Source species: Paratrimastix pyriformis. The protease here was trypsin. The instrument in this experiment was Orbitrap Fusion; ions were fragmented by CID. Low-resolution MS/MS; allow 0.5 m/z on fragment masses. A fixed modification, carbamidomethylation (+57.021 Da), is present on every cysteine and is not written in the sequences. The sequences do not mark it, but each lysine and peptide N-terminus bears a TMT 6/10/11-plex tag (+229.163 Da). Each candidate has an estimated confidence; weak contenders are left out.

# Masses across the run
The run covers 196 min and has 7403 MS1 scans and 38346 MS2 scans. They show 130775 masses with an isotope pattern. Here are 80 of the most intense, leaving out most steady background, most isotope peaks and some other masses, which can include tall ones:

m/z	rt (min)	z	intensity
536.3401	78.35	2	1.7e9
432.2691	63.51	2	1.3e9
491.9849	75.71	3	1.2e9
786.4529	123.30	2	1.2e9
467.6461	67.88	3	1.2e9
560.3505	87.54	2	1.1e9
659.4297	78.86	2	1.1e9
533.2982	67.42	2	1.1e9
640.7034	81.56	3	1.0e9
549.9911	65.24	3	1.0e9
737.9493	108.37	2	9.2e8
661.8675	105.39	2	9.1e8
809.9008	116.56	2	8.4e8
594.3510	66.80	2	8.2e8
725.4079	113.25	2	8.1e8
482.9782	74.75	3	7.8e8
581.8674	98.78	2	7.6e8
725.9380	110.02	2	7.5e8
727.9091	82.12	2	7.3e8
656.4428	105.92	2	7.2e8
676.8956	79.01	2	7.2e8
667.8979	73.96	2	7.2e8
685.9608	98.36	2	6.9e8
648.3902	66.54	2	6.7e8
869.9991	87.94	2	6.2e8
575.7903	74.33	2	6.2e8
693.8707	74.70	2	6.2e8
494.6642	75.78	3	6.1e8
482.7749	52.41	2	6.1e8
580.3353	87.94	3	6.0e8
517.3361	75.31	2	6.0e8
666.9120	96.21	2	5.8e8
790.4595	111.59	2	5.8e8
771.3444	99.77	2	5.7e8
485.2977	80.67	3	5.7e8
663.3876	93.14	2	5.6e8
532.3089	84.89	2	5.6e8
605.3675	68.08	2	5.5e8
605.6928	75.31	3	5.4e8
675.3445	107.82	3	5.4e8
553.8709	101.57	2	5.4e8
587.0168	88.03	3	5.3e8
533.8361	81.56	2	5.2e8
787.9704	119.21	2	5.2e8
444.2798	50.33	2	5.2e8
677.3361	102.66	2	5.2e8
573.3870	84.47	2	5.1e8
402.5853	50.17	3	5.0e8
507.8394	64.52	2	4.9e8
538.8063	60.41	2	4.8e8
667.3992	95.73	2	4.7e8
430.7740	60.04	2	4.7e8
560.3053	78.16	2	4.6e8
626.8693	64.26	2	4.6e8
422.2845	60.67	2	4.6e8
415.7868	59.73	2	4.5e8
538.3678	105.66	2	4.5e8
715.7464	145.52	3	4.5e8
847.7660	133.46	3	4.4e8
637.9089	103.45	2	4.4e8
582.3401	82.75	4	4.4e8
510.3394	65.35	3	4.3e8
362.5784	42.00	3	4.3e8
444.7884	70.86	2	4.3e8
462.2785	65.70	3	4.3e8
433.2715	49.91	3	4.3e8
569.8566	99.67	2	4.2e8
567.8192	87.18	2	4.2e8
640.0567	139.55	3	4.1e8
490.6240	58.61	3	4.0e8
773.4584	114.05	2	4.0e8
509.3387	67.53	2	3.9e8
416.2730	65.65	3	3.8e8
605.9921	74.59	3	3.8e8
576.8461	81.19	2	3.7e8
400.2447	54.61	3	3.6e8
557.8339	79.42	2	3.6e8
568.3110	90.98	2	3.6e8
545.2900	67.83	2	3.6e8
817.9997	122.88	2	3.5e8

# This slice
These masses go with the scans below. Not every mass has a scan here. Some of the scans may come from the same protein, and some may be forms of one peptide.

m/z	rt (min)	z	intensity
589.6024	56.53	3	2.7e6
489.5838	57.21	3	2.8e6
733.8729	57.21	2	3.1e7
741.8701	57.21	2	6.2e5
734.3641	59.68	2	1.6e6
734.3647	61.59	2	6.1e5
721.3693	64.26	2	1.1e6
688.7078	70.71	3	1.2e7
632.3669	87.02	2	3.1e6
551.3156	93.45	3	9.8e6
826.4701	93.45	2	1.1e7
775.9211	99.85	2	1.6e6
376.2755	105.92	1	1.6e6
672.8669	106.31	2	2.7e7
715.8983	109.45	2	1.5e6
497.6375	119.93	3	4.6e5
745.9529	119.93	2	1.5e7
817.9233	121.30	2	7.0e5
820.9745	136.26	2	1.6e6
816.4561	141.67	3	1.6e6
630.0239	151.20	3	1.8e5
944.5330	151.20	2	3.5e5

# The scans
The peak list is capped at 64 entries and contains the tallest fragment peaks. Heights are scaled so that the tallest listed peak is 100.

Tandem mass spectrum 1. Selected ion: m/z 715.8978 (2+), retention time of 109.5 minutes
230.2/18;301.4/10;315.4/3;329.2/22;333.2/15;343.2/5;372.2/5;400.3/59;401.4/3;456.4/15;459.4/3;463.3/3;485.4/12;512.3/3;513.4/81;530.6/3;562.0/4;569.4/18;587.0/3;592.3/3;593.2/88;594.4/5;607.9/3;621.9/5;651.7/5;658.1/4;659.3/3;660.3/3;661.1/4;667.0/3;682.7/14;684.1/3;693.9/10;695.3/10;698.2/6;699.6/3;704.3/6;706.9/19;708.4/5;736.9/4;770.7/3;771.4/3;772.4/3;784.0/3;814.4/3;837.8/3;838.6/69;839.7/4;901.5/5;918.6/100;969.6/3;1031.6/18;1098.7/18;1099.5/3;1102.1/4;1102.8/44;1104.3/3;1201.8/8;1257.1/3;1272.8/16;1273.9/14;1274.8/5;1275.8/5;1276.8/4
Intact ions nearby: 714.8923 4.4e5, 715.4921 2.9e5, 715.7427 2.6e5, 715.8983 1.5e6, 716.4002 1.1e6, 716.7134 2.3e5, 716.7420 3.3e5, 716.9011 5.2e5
Best hit: VAIPLDMETGR
Assignment confidence: 99%
Also possible: none found
Source protein: Uncharacterized protein (PAPYR_4590, A0ABQ8UPS3)
Fragment assignments:
mz,ion
301.4,a1
329.2,b1
333.2,y3
372.2,a2
400.3,b2
401.4,b2 isotope
485.4,a3
513.4,b3
593.2,y5
594.4,y5 isotope
706.9,parent-H2O++
708.4,y6
838.6,b6
839.7,b6 isotope
901.5,y8-NH3
918.6,y8
969.6,b7
1031.6,y9
1098.7,b8
1099.5,b8 isotope
1102.8,y10

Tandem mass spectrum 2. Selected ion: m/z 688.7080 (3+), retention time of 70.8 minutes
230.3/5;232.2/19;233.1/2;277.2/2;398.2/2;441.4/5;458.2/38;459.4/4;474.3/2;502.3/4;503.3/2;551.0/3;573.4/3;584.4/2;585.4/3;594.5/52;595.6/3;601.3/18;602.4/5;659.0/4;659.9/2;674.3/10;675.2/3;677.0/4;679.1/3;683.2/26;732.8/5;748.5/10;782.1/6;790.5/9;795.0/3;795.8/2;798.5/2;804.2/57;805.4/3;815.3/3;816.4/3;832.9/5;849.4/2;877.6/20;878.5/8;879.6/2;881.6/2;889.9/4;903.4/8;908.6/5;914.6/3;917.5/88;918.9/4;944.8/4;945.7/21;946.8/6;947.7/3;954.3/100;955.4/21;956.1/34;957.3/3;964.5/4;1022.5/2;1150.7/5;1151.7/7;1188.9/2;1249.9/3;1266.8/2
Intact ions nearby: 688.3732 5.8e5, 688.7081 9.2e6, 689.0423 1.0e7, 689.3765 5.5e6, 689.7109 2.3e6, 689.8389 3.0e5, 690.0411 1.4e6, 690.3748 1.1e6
Best hit: GNTVFESGEVKPEGR
Assignment confidence: 99%
Also possible: none found
Source protein: Glycoprotein 25l (PAPYR_1553, A0ABQ8UWD0)
Fragment assignments:
mz,ion
232.2,y2
458.2,y4
459.4,y4 isotope
502.3,b3
503.3,b3 isotope
551.0,y8++
584.4,b4-NH3
594.5,y9++
601.3,b4
602.4,b4 isotope
659.0,y10++
683.2,parent-H2O+++
748.5,b5
782.1,y12++
804.2,b11++
877.6,b6
878.5,b6 isotope
914.6,y6
917.5,b13++
945.7,b14++
964.5,b7
1150.7,b9

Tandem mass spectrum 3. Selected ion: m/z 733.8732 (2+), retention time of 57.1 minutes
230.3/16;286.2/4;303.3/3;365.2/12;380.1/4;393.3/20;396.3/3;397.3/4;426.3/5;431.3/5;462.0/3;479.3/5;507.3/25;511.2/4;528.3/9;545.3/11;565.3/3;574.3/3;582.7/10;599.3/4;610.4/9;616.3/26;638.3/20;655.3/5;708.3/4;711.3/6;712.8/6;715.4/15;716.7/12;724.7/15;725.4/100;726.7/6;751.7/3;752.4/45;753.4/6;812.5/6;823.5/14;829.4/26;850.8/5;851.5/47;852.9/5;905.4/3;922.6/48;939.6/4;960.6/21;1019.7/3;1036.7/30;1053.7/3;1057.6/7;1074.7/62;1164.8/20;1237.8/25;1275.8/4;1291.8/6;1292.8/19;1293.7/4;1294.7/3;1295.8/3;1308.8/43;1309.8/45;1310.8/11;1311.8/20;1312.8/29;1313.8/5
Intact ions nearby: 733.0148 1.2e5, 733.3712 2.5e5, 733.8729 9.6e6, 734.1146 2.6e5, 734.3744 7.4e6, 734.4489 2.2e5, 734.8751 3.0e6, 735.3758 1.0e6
Best hit: YNMNVANQQR
Assignment confidence: 99%
Also possible: none found
Source protein: MFS transporter (PAPYR_7197, A0ABQ8UI42)
Fragment assignments:
mz,ion
286.2,y2-NH3
303.3,y2
365.2,a1
393.3,b1
431.3,y3
479.3,a2
507.3,b2
528.3,y4-NH3
545.3,y4
599.3,y5-NH3
610.4,a3
616.3,y5
638.3,b3
715.4,y6
725.4,parent-H2O++
752.4,b4
753.4,b4 isotope
812.5,y7-NH3
823.5,a5
829.4,y7
851.5,b5
905.4,b6-NH3
922.6,b6
960.6,y8
1019.7,b7-NH3
1036.7,b7
1057.6,y9-NH3
1074.7,y9
1164.8,b8
1275.8,b9-NH3
1292.8,b9
1293.7,b9 isotope

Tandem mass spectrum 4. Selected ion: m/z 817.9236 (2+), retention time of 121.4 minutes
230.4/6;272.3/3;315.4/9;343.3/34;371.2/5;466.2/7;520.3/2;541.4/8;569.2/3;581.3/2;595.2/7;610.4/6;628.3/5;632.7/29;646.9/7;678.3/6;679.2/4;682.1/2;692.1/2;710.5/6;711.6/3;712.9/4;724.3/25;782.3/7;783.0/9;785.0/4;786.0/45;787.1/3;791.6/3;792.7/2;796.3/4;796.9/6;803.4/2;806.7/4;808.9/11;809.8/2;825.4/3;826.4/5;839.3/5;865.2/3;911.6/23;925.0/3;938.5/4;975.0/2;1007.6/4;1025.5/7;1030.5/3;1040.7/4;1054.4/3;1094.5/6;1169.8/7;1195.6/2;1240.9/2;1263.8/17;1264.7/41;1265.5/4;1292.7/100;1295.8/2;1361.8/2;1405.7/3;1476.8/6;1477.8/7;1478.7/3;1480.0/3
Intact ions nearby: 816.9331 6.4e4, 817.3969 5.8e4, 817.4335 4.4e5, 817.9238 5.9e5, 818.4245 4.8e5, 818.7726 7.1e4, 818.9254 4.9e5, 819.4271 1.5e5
Best hit: LPGLWDEEAYGR
Assignment confidence: 99%
Also possible: none found
Source protein: Uncharacterized protein (PAPYR_4590, A0ABQ8UPS3)
Fragment assignments:
mz,ion
315.4,a1
343.3,b1
466.2,y4
595.2,y5
610.4,b4
646.9,y11++
724.3,y6
808.9,parent-H2O++
839.3,y7
911.6,b6
1025.5,y8
1040.7,b7
1169.8,b8
1195.6,y10
1292.7,y11

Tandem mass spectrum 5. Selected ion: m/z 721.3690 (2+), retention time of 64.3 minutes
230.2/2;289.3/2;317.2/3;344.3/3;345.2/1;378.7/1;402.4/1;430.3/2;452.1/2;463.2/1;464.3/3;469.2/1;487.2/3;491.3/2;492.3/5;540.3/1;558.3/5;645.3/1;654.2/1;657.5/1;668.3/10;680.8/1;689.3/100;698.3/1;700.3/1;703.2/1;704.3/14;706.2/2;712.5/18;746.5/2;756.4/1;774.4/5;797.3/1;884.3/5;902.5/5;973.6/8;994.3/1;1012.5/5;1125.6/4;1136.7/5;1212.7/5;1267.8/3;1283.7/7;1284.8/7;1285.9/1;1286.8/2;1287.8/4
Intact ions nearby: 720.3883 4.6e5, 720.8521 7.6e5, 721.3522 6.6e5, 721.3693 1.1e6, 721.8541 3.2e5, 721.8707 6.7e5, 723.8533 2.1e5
Best hit: SIQSEQAYMR
Assignment confidence: 99%
Also possible: none found
Source protein: Glycoprotein 25l (PAPYR_1553, A0ABQ8UWD0)
Fragment assignments:
mz,ion
289.3,a1
317.2,b1
430.3,b2
558.3,b3
668.3,y5
712.5,parent-H2O++
774.4,b5
902.5,b6
973.6,b7
1012.5,y8
1125.6,y9
1136.7,b8
1267.8,b9

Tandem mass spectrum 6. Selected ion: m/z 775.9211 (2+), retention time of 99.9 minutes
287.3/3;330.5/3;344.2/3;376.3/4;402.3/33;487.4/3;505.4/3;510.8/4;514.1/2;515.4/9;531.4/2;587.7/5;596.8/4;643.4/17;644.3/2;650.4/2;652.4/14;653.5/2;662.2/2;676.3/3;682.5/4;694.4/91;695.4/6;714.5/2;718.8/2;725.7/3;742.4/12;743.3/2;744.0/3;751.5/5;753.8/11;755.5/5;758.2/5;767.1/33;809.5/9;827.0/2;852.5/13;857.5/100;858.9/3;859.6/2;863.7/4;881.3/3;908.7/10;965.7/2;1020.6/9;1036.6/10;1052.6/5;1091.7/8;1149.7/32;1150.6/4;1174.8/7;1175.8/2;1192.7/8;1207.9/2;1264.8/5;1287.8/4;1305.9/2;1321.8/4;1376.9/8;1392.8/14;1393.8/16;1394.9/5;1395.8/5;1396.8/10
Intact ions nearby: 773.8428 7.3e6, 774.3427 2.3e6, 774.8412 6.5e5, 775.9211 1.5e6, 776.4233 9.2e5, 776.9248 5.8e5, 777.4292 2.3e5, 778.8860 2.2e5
Best hit: GDLQVDYATLAR
Assignment confidence: 99%
Also possible: none found
Source protein: Glycoprotein 25l (PAPYR_1553, A0ABQ8UWD0)
Fragment assignments:
mz,ion
287.3,b1
402.3,b2
487.4,a3
515.4,b3
531.4,y5
643.4,b4
644.3,b4 isotope
694.4,y6
695.4,y6 isotope
714.5,a5
742.4,b5
743.3,b5 isotope
767.1,parent-H2O++
809.5,y7
857.5,b6
908.7,y8
1020.6,b7
1036.6,y9
1091.7,b8
1149.7,y10
1150.6,y10 isotope
1174.8,b9-H2O
1192.7,b9
1264.8,y11
1287.8,b10-H2O
1305.9,b10
1376.9,b11

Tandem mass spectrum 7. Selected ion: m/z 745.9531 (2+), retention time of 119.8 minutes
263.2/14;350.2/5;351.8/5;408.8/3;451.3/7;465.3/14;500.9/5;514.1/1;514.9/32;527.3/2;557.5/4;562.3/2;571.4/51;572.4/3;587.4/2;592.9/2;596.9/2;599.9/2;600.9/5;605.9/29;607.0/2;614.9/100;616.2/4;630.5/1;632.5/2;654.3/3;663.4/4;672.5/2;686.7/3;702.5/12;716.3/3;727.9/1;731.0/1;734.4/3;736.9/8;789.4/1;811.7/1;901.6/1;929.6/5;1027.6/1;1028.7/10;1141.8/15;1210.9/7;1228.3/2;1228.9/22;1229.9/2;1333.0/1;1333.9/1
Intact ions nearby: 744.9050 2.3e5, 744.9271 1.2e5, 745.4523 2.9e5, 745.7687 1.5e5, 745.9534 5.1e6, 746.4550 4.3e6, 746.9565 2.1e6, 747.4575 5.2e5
Best hit: KDGGIVLSPF
Assignment confidence: 99%
Also possible: none found
Source protein: Glycoprotein 25l (PAPYR_1553, A0ABQ8UWD0)
Fragment assignments:
mz,ion
263.2,y2
350.2,y3
465.3,b5++
514.9,b6++
571.4,b7++
605.9,b8-H2O++
614.9,b8++
663.4,b9++
702.5,b2
736.9,parent-H2O++
929.6,b5
1028.7,b6
1141.8,b7
1210.9,b8-H2O
1228.9,b8
1229.9,b8 isotope

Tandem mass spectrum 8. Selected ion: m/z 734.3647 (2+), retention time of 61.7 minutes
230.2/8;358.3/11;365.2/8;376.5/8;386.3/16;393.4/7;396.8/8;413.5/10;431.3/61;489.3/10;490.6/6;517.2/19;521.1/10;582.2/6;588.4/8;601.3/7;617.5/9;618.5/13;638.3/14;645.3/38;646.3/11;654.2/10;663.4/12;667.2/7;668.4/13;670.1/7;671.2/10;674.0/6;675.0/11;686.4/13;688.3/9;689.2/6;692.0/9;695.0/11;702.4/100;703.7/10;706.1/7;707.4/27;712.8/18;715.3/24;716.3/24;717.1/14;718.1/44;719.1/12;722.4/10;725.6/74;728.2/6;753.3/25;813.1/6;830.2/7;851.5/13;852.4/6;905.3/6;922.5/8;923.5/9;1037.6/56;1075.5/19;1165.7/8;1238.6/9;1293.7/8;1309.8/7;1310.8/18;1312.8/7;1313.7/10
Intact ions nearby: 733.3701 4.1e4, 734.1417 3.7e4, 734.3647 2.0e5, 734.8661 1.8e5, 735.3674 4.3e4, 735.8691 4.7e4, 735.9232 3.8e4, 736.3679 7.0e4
Relative to scan 3, the neutral mass is about 0.98 Da heavier. Shared peaks include scan 3's b1, b3, b5, b6 and y3.
Best hit: YNMNVAN(deam)QQR
Assignment confidence: 90%
Also possible: YNMN(deam)VANQQR 5%
Source protein: MFS transporter (PAPYR_7197, A0ABQ8UI42)
Fragment assignments (first sequence):
mz,ion
365.2,a1
393.4,b1
431.3,y3
489.3,b2-H2O
617.5,y5
638.3,b3
725.6,parent-H2O++
851.5,b5
852.4,b5 isotope
905.3,b6-NH3
922.5,b6
1037.6,b7
1075.5,y9
1165.7,b8
1293.7,b9

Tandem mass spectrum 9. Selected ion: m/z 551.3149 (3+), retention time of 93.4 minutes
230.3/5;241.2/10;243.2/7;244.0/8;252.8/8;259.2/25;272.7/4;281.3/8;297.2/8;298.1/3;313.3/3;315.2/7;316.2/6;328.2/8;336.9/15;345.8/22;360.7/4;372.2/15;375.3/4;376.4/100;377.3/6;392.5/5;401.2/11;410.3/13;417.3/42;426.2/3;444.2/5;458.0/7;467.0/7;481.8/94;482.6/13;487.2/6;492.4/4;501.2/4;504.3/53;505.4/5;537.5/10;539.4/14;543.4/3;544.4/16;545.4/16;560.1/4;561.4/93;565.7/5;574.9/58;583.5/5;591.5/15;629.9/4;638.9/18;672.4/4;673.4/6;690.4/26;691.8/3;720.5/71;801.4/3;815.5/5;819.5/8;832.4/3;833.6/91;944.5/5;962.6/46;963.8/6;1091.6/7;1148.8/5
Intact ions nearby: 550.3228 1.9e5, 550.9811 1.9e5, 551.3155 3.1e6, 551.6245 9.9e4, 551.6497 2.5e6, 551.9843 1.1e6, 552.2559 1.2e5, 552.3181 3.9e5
Best hit: VYVEIEEGQK
Assignment confidence: 99%
Also possible: none found
Source protein: Glycoprotein 25l (PAPYR_1553, A0ABQ8UWD0)
Fragment assignments:
mz,ion
252.8,y2++
281.3,y3++
345.8,y4++
376.4,y1
377.3,y1 isotope
401.2,y5-H2O++
410.3,y5++
417.3,b5++
467.0,y6++
481.8,b6++
492.4,b2
504.3,y2
505.4,y2 isotope
537.5,b7-H2O++
544.4,y3-NH3
561.4,y3
574.9,b8++
591.5,b3
629.9,b9-H2O++
638.9,b9++
672.4,y4-H2O
673.4,y4-NH3
690.4,y4
720.5,b4
815.5,b5-H2O
819.5,y5
833.6,b5
962.6,b6
963.8,b6 isotope
1091.6,b7
1148.8,b8

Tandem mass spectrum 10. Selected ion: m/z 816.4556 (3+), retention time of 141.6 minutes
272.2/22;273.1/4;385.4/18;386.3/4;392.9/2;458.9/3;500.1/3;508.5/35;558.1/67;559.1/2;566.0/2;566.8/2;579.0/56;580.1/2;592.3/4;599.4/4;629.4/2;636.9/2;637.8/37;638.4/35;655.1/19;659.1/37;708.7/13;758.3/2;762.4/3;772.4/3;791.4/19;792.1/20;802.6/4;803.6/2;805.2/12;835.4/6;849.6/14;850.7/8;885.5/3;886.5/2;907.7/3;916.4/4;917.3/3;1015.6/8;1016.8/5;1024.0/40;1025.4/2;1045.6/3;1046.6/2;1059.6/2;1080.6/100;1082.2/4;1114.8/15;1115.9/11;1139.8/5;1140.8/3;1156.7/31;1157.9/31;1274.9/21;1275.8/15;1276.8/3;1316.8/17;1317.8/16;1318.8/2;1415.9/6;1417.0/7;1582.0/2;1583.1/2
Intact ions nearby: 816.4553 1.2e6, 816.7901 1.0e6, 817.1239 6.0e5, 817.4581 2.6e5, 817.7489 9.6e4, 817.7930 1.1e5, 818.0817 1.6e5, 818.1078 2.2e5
Best hit: not identified

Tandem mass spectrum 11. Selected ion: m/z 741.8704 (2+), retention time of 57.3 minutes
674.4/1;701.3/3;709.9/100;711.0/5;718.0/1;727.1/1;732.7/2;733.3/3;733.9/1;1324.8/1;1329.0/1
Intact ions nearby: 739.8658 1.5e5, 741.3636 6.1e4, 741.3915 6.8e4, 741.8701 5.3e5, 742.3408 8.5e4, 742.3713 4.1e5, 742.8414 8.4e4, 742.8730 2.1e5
Best hit: YNM(ox)NVANQQR
Assignment confidence: 60%
Also possible: none found
Source protein: MFS transporter (PAPYR_7197, A0ABQ8UI42), if the peptide is right
Fragment assignments:
mz,ion
732.7,parent-H2O++

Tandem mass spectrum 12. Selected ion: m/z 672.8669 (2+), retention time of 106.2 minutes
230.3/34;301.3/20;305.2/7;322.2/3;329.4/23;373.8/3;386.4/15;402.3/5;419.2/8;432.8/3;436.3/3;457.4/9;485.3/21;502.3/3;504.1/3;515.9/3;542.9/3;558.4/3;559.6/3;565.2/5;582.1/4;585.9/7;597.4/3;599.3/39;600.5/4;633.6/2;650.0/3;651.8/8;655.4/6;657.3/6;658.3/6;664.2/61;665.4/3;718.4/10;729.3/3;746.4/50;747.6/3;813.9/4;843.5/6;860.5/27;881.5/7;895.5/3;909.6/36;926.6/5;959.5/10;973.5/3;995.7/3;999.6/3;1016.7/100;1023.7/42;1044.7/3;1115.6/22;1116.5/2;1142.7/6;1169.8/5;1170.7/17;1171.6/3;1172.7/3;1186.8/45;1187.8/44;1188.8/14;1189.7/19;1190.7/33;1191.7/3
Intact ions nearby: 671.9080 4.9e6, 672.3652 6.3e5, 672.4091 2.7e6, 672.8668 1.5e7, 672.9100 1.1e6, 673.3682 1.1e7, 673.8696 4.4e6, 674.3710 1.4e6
Best hit: VGVNFYNFR
Assignment confidence: 99%
Also possible: none found
Source protein: MFS transporter (PAPYR_7197, A0ABQ8UI42)
Fragment assignments:
mz,ion
301.3,a1
305.2,y2-NH3
322.2,y2
329.4,b1
386.4,b2
419.2,y3-NH3
436.3,y3
457.4,a3
485.3,b3
599.3,y4
600.5,y4 isotope
664.2,parent-H2O++
718.4,a5
746.4,y5
747.6,y5 isotope
843.5,y6-NH3
860.5,y6
909.6,b6
959.5,y7
995.7,a7
999.6,y8-NH3
1016.7,y8
1023.7,b7
1142.7,a8
1170.7,b8
1171.6,b8 isotope

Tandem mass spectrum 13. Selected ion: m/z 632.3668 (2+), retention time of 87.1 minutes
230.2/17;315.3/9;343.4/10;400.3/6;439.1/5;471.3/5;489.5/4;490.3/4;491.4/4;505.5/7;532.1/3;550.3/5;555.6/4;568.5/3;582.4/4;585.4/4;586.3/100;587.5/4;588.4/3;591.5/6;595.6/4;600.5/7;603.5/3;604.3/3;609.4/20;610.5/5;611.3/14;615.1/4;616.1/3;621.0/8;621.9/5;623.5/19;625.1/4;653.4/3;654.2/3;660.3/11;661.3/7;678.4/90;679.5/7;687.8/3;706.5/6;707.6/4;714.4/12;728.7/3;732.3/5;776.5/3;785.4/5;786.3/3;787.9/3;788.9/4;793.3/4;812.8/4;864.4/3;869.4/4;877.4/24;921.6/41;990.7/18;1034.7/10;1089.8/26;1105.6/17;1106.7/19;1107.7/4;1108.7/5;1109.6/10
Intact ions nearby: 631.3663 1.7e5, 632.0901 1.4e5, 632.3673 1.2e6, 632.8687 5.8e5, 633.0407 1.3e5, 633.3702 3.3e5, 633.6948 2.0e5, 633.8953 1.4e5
Best hit: IGADQYLVR
Assignment confidence: 99%
Also possible: none found
Source protein: Uncharacterized protein (PAPYR_4590, A0ABQ8UPS3)
Fragment assignments:
mz,ion
315.3,a1
343.4,b1
400.3,b2
471.3,b3
550.3,y4
568.5,b4-H2O
586.3,b4
623.5,parent-H2O++
678.4,y5
679.5,y5 isotope
714.4,b5
776.5,y6-NH3
793.3,y6
864.4,y7
877.4,b6
921.6,y8
990.7,b7
1089.8,b8

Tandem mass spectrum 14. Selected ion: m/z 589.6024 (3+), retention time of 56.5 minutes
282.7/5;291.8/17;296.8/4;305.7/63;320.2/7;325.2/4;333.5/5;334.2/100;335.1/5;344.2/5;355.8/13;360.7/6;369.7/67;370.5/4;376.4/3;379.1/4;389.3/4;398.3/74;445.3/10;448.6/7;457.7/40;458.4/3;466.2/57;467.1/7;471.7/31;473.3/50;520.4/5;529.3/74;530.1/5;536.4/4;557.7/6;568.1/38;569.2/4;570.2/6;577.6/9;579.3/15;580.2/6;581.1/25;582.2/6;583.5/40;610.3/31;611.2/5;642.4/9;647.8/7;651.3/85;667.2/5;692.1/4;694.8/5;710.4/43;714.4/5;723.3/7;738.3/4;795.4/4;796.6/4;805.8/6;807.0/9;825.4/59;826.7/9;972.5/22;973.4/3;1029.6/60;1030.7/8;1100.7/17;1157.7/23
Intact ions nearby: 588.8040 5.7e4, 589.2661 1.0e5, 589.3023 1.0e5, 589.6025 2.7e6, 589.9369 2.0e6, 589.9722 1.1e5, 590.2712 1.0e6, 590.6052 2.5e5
Best hit: GGEHGAGFDEDSGFR
Assignment confidence: 99%
Also possible: none found
Source protein: RNA helicase (PAPYR_216, A0ABQ8UV61)
Fragment assignments:
mz,ion
305.7,b4++
334.2,b5++
344.2,b2
355.8,y6++
369.7,b6++
379.1,y3
398.3,b7++
445.3,a3
466.2,y4
467.1,y4 isotope
471.7,b8++
473.3,b3
529.3,b9++
579.3,y11++
581.1,y5
582.2,y5 isotope
583.5,parent-H2O+++
610.3,b4
611.2,b4 isotope
642.4,b11-H2O++
647.8,y12++
651.3,b11++
667.2,b5
694.8,b12++
710.4,y6
723.3,b13++
738.3,b6
795.4,b7
825.4,y7
972.5,y8
973.4,y8 isotope
1029.6,y9
1030.7,y9 isotope
1100.7,y10
1157.7,y11

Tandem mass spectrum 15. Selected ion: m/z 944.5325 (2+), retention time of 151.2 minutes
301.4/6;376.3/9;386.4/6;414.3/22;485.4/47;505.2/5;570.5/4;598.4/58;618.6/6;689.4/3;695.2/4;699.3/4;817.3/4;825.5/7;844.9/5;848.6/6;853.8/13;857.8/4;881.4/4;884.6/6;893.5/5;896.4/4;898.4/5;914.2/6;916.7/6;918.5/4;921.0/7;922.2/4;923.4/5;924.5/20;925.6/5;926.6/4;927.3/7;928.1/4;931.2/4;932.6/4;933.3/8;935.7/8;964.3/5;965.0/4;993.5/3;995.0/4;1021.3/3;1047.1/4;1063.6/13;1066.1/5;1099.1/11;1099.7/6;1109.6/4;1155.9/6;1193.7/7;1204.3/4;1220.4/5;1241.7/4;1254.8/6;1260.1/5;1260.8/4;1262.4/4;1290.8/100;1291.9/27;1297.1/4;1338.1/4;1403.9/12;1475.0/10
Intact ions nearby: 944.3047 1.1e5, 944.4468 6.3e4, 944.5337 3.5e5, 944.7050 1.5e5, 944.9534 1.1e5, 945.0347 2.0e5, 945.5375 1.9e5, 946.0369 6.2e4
Best hit: ALALPGPDMLFTSAVR
Assignment confidence: 90%
Also possible: none found
Source protein: Uncharacterized protein (PAPYR_4590, A0ABQ8UPS3)
Fragment assignments:
mz,ion
301.4,b1
386.4,a2
414.3,b2
485.4,b3
570.5,a4
598.4,b4
924.5,y8
925.6,y8 isotope
935.7,parent-H2O++
1193.7,y11
1290.8,y12
1291.9,y12 isotope
1403.9,y13
1475.0,y14

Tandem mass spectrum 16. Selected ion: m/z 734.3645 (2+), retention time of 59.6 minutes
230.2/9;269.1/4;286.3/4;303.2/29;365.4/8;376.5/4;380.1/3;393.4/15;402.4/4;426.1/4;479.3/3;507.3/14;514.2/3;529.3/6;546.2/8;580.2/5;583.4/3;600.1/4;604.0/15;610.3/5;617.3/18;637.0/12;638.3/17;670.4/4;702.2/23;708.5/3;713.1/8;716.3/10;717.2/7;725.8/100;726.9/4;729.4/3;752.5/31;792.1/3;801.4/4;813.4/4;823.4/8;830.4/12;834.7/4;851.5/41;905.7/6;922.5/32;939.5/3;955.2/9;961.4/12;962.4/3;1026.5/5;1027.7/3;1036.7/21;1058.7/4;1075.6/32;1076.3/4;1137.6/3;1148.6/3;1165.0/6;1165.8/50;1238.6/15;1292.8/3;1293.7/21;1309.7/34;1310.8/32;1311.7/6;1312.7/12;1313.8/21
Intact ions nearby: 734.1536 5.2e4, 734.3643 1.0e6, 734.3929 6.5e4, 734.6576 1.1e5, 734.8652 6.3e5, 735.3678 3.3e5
Same precursor as scan 8, but 2 min earlier. A modification may sit on another residue here, which would move the fragments between the two sites. The peaks in common include scan 8's b1, b3, b5, b6, b8, b9, y5 and y9.
Best hit: YNMNVANQ(deam)QR
Assignment confidence: 98%
Also possible: none found
Source protein: MFS transporter (PAPYR_7197, A0ABQ8UI42)
Fragment assignments:
mz,ion
286.3,y2-NH3
303.2,y2
365.4,a1
393.4,b1
479.3,a2
507.3,b2
529.3,y4-NH3
546.2,y4
617.3,y5
638.3,b3
716.3,y6
725.8,parent-H2O++
752.5,b4
813.4,y7-NH3
830.4,y7
851.5,b5
922.5,b6
961.4,y8
962.4,y8 isotope
1036.7,b7
1075.6,y9
1137.6,a8
1148.6,b8-NH3
1165.8,b8
1293.7,b9

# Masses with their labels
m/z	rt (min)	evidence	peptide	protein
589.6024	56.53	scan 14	GGEHGAGFDEDSGFR	RNA helicase (A0ABQ8UV61)
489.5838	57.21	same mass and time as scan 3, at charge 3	YNMNVANQQR	MFS transporter (A0ABQ8UI42)
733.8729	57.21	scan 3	YNMNVANQQR	MFS transporter (A0ABQ8UI42)
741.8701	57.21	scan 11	YNM(ox)NVANQQR (uncertain)	MFS transporter (A0ABQ8UI42), if the peptide is right
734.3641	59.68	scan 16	YNMNVANQ(deam)QR	MFS transporter (A0ABQ8UI42)
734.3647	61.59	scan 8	YNMNVAN(deam)QQR (site uncertain)	MFS transporter (A0ABQ8UI42)
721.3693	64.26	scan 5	SIQSEQAYMR	Glycoprotein 25l (A0ABQ8UWD0)
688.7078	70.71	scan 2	GNTVFESGEVKPEGR	Glycoprotein 25l (A0ABQ8UWD0)
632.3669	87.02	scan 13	IGADQYLVR	Uncharacterized protein (A0ABQ8UPS3)
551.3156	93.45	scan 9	VYVEIEEGQK	Glycoprotein 25l (A0ABQ8UWD0)
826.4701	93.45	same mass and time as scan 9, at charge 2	VYVEIEEGQK	Glycoprotein 25l (A0ABQ8UWD0)
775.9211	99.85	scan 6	GDLQVDYATLAR	Glycoprotein 25l (A0ABQ8UWD0)
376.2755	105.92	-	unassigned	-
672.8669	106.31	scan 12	VGVNFYNFR	MFS transporter (A0ABQ8UI42)
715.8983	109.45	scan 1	VAIPLDMETGR	Uncharacterized protein (A0ABQ8UPS3)
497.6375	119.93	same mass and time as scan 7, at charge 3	KDGGIVLSPF	Glycoprotein 25l (A0ABQ8UWD0)
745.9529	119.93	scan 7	KDGGIVLSPF	Glycoprotein 25l (A0ABQ8UWD0)
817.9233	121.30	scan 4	LPGLWDEEAYGR	Uncharacterized protein (A0ABQ8UPS3)
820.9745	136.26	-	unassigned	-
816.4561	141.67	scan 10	unassigned	-
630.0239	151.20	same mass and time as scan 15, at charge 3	ALALPGPDMLFTSAVR	Uncharacterized protein (A0ABQ8UPS3)
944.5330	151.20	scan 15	ALALPGPDMLFTSAVR	Uncharacterized protein (A0ABQ8UPS3)

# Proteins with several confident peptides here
- Scans 1, 4, 13 and 15: 4 peptides of Uncharacterized protein (PAPYR_4590, A0ABQ8UPS3). These scans cover residues 50-58, 81-92, 707-722 and 1317-1327 of its 1442 residues.
- Scans 2, 5, 6, 7 and 9: 5 peptides of Glycoprotein 25l (PAPYR_1553, A0ABQ8UWD0). These scans cover residues 18-27, 50-59, 70-84, 118-129 and 149-158 of its 207 residues.
- Scans 3, 8, 12 and 16: 2 peptides of MFS transporter (PAPYR_7197, A0ABQ8UI42). These scans cover residues 81-90 and 186-194 of its 547 residues. Scan 11 may belong here too.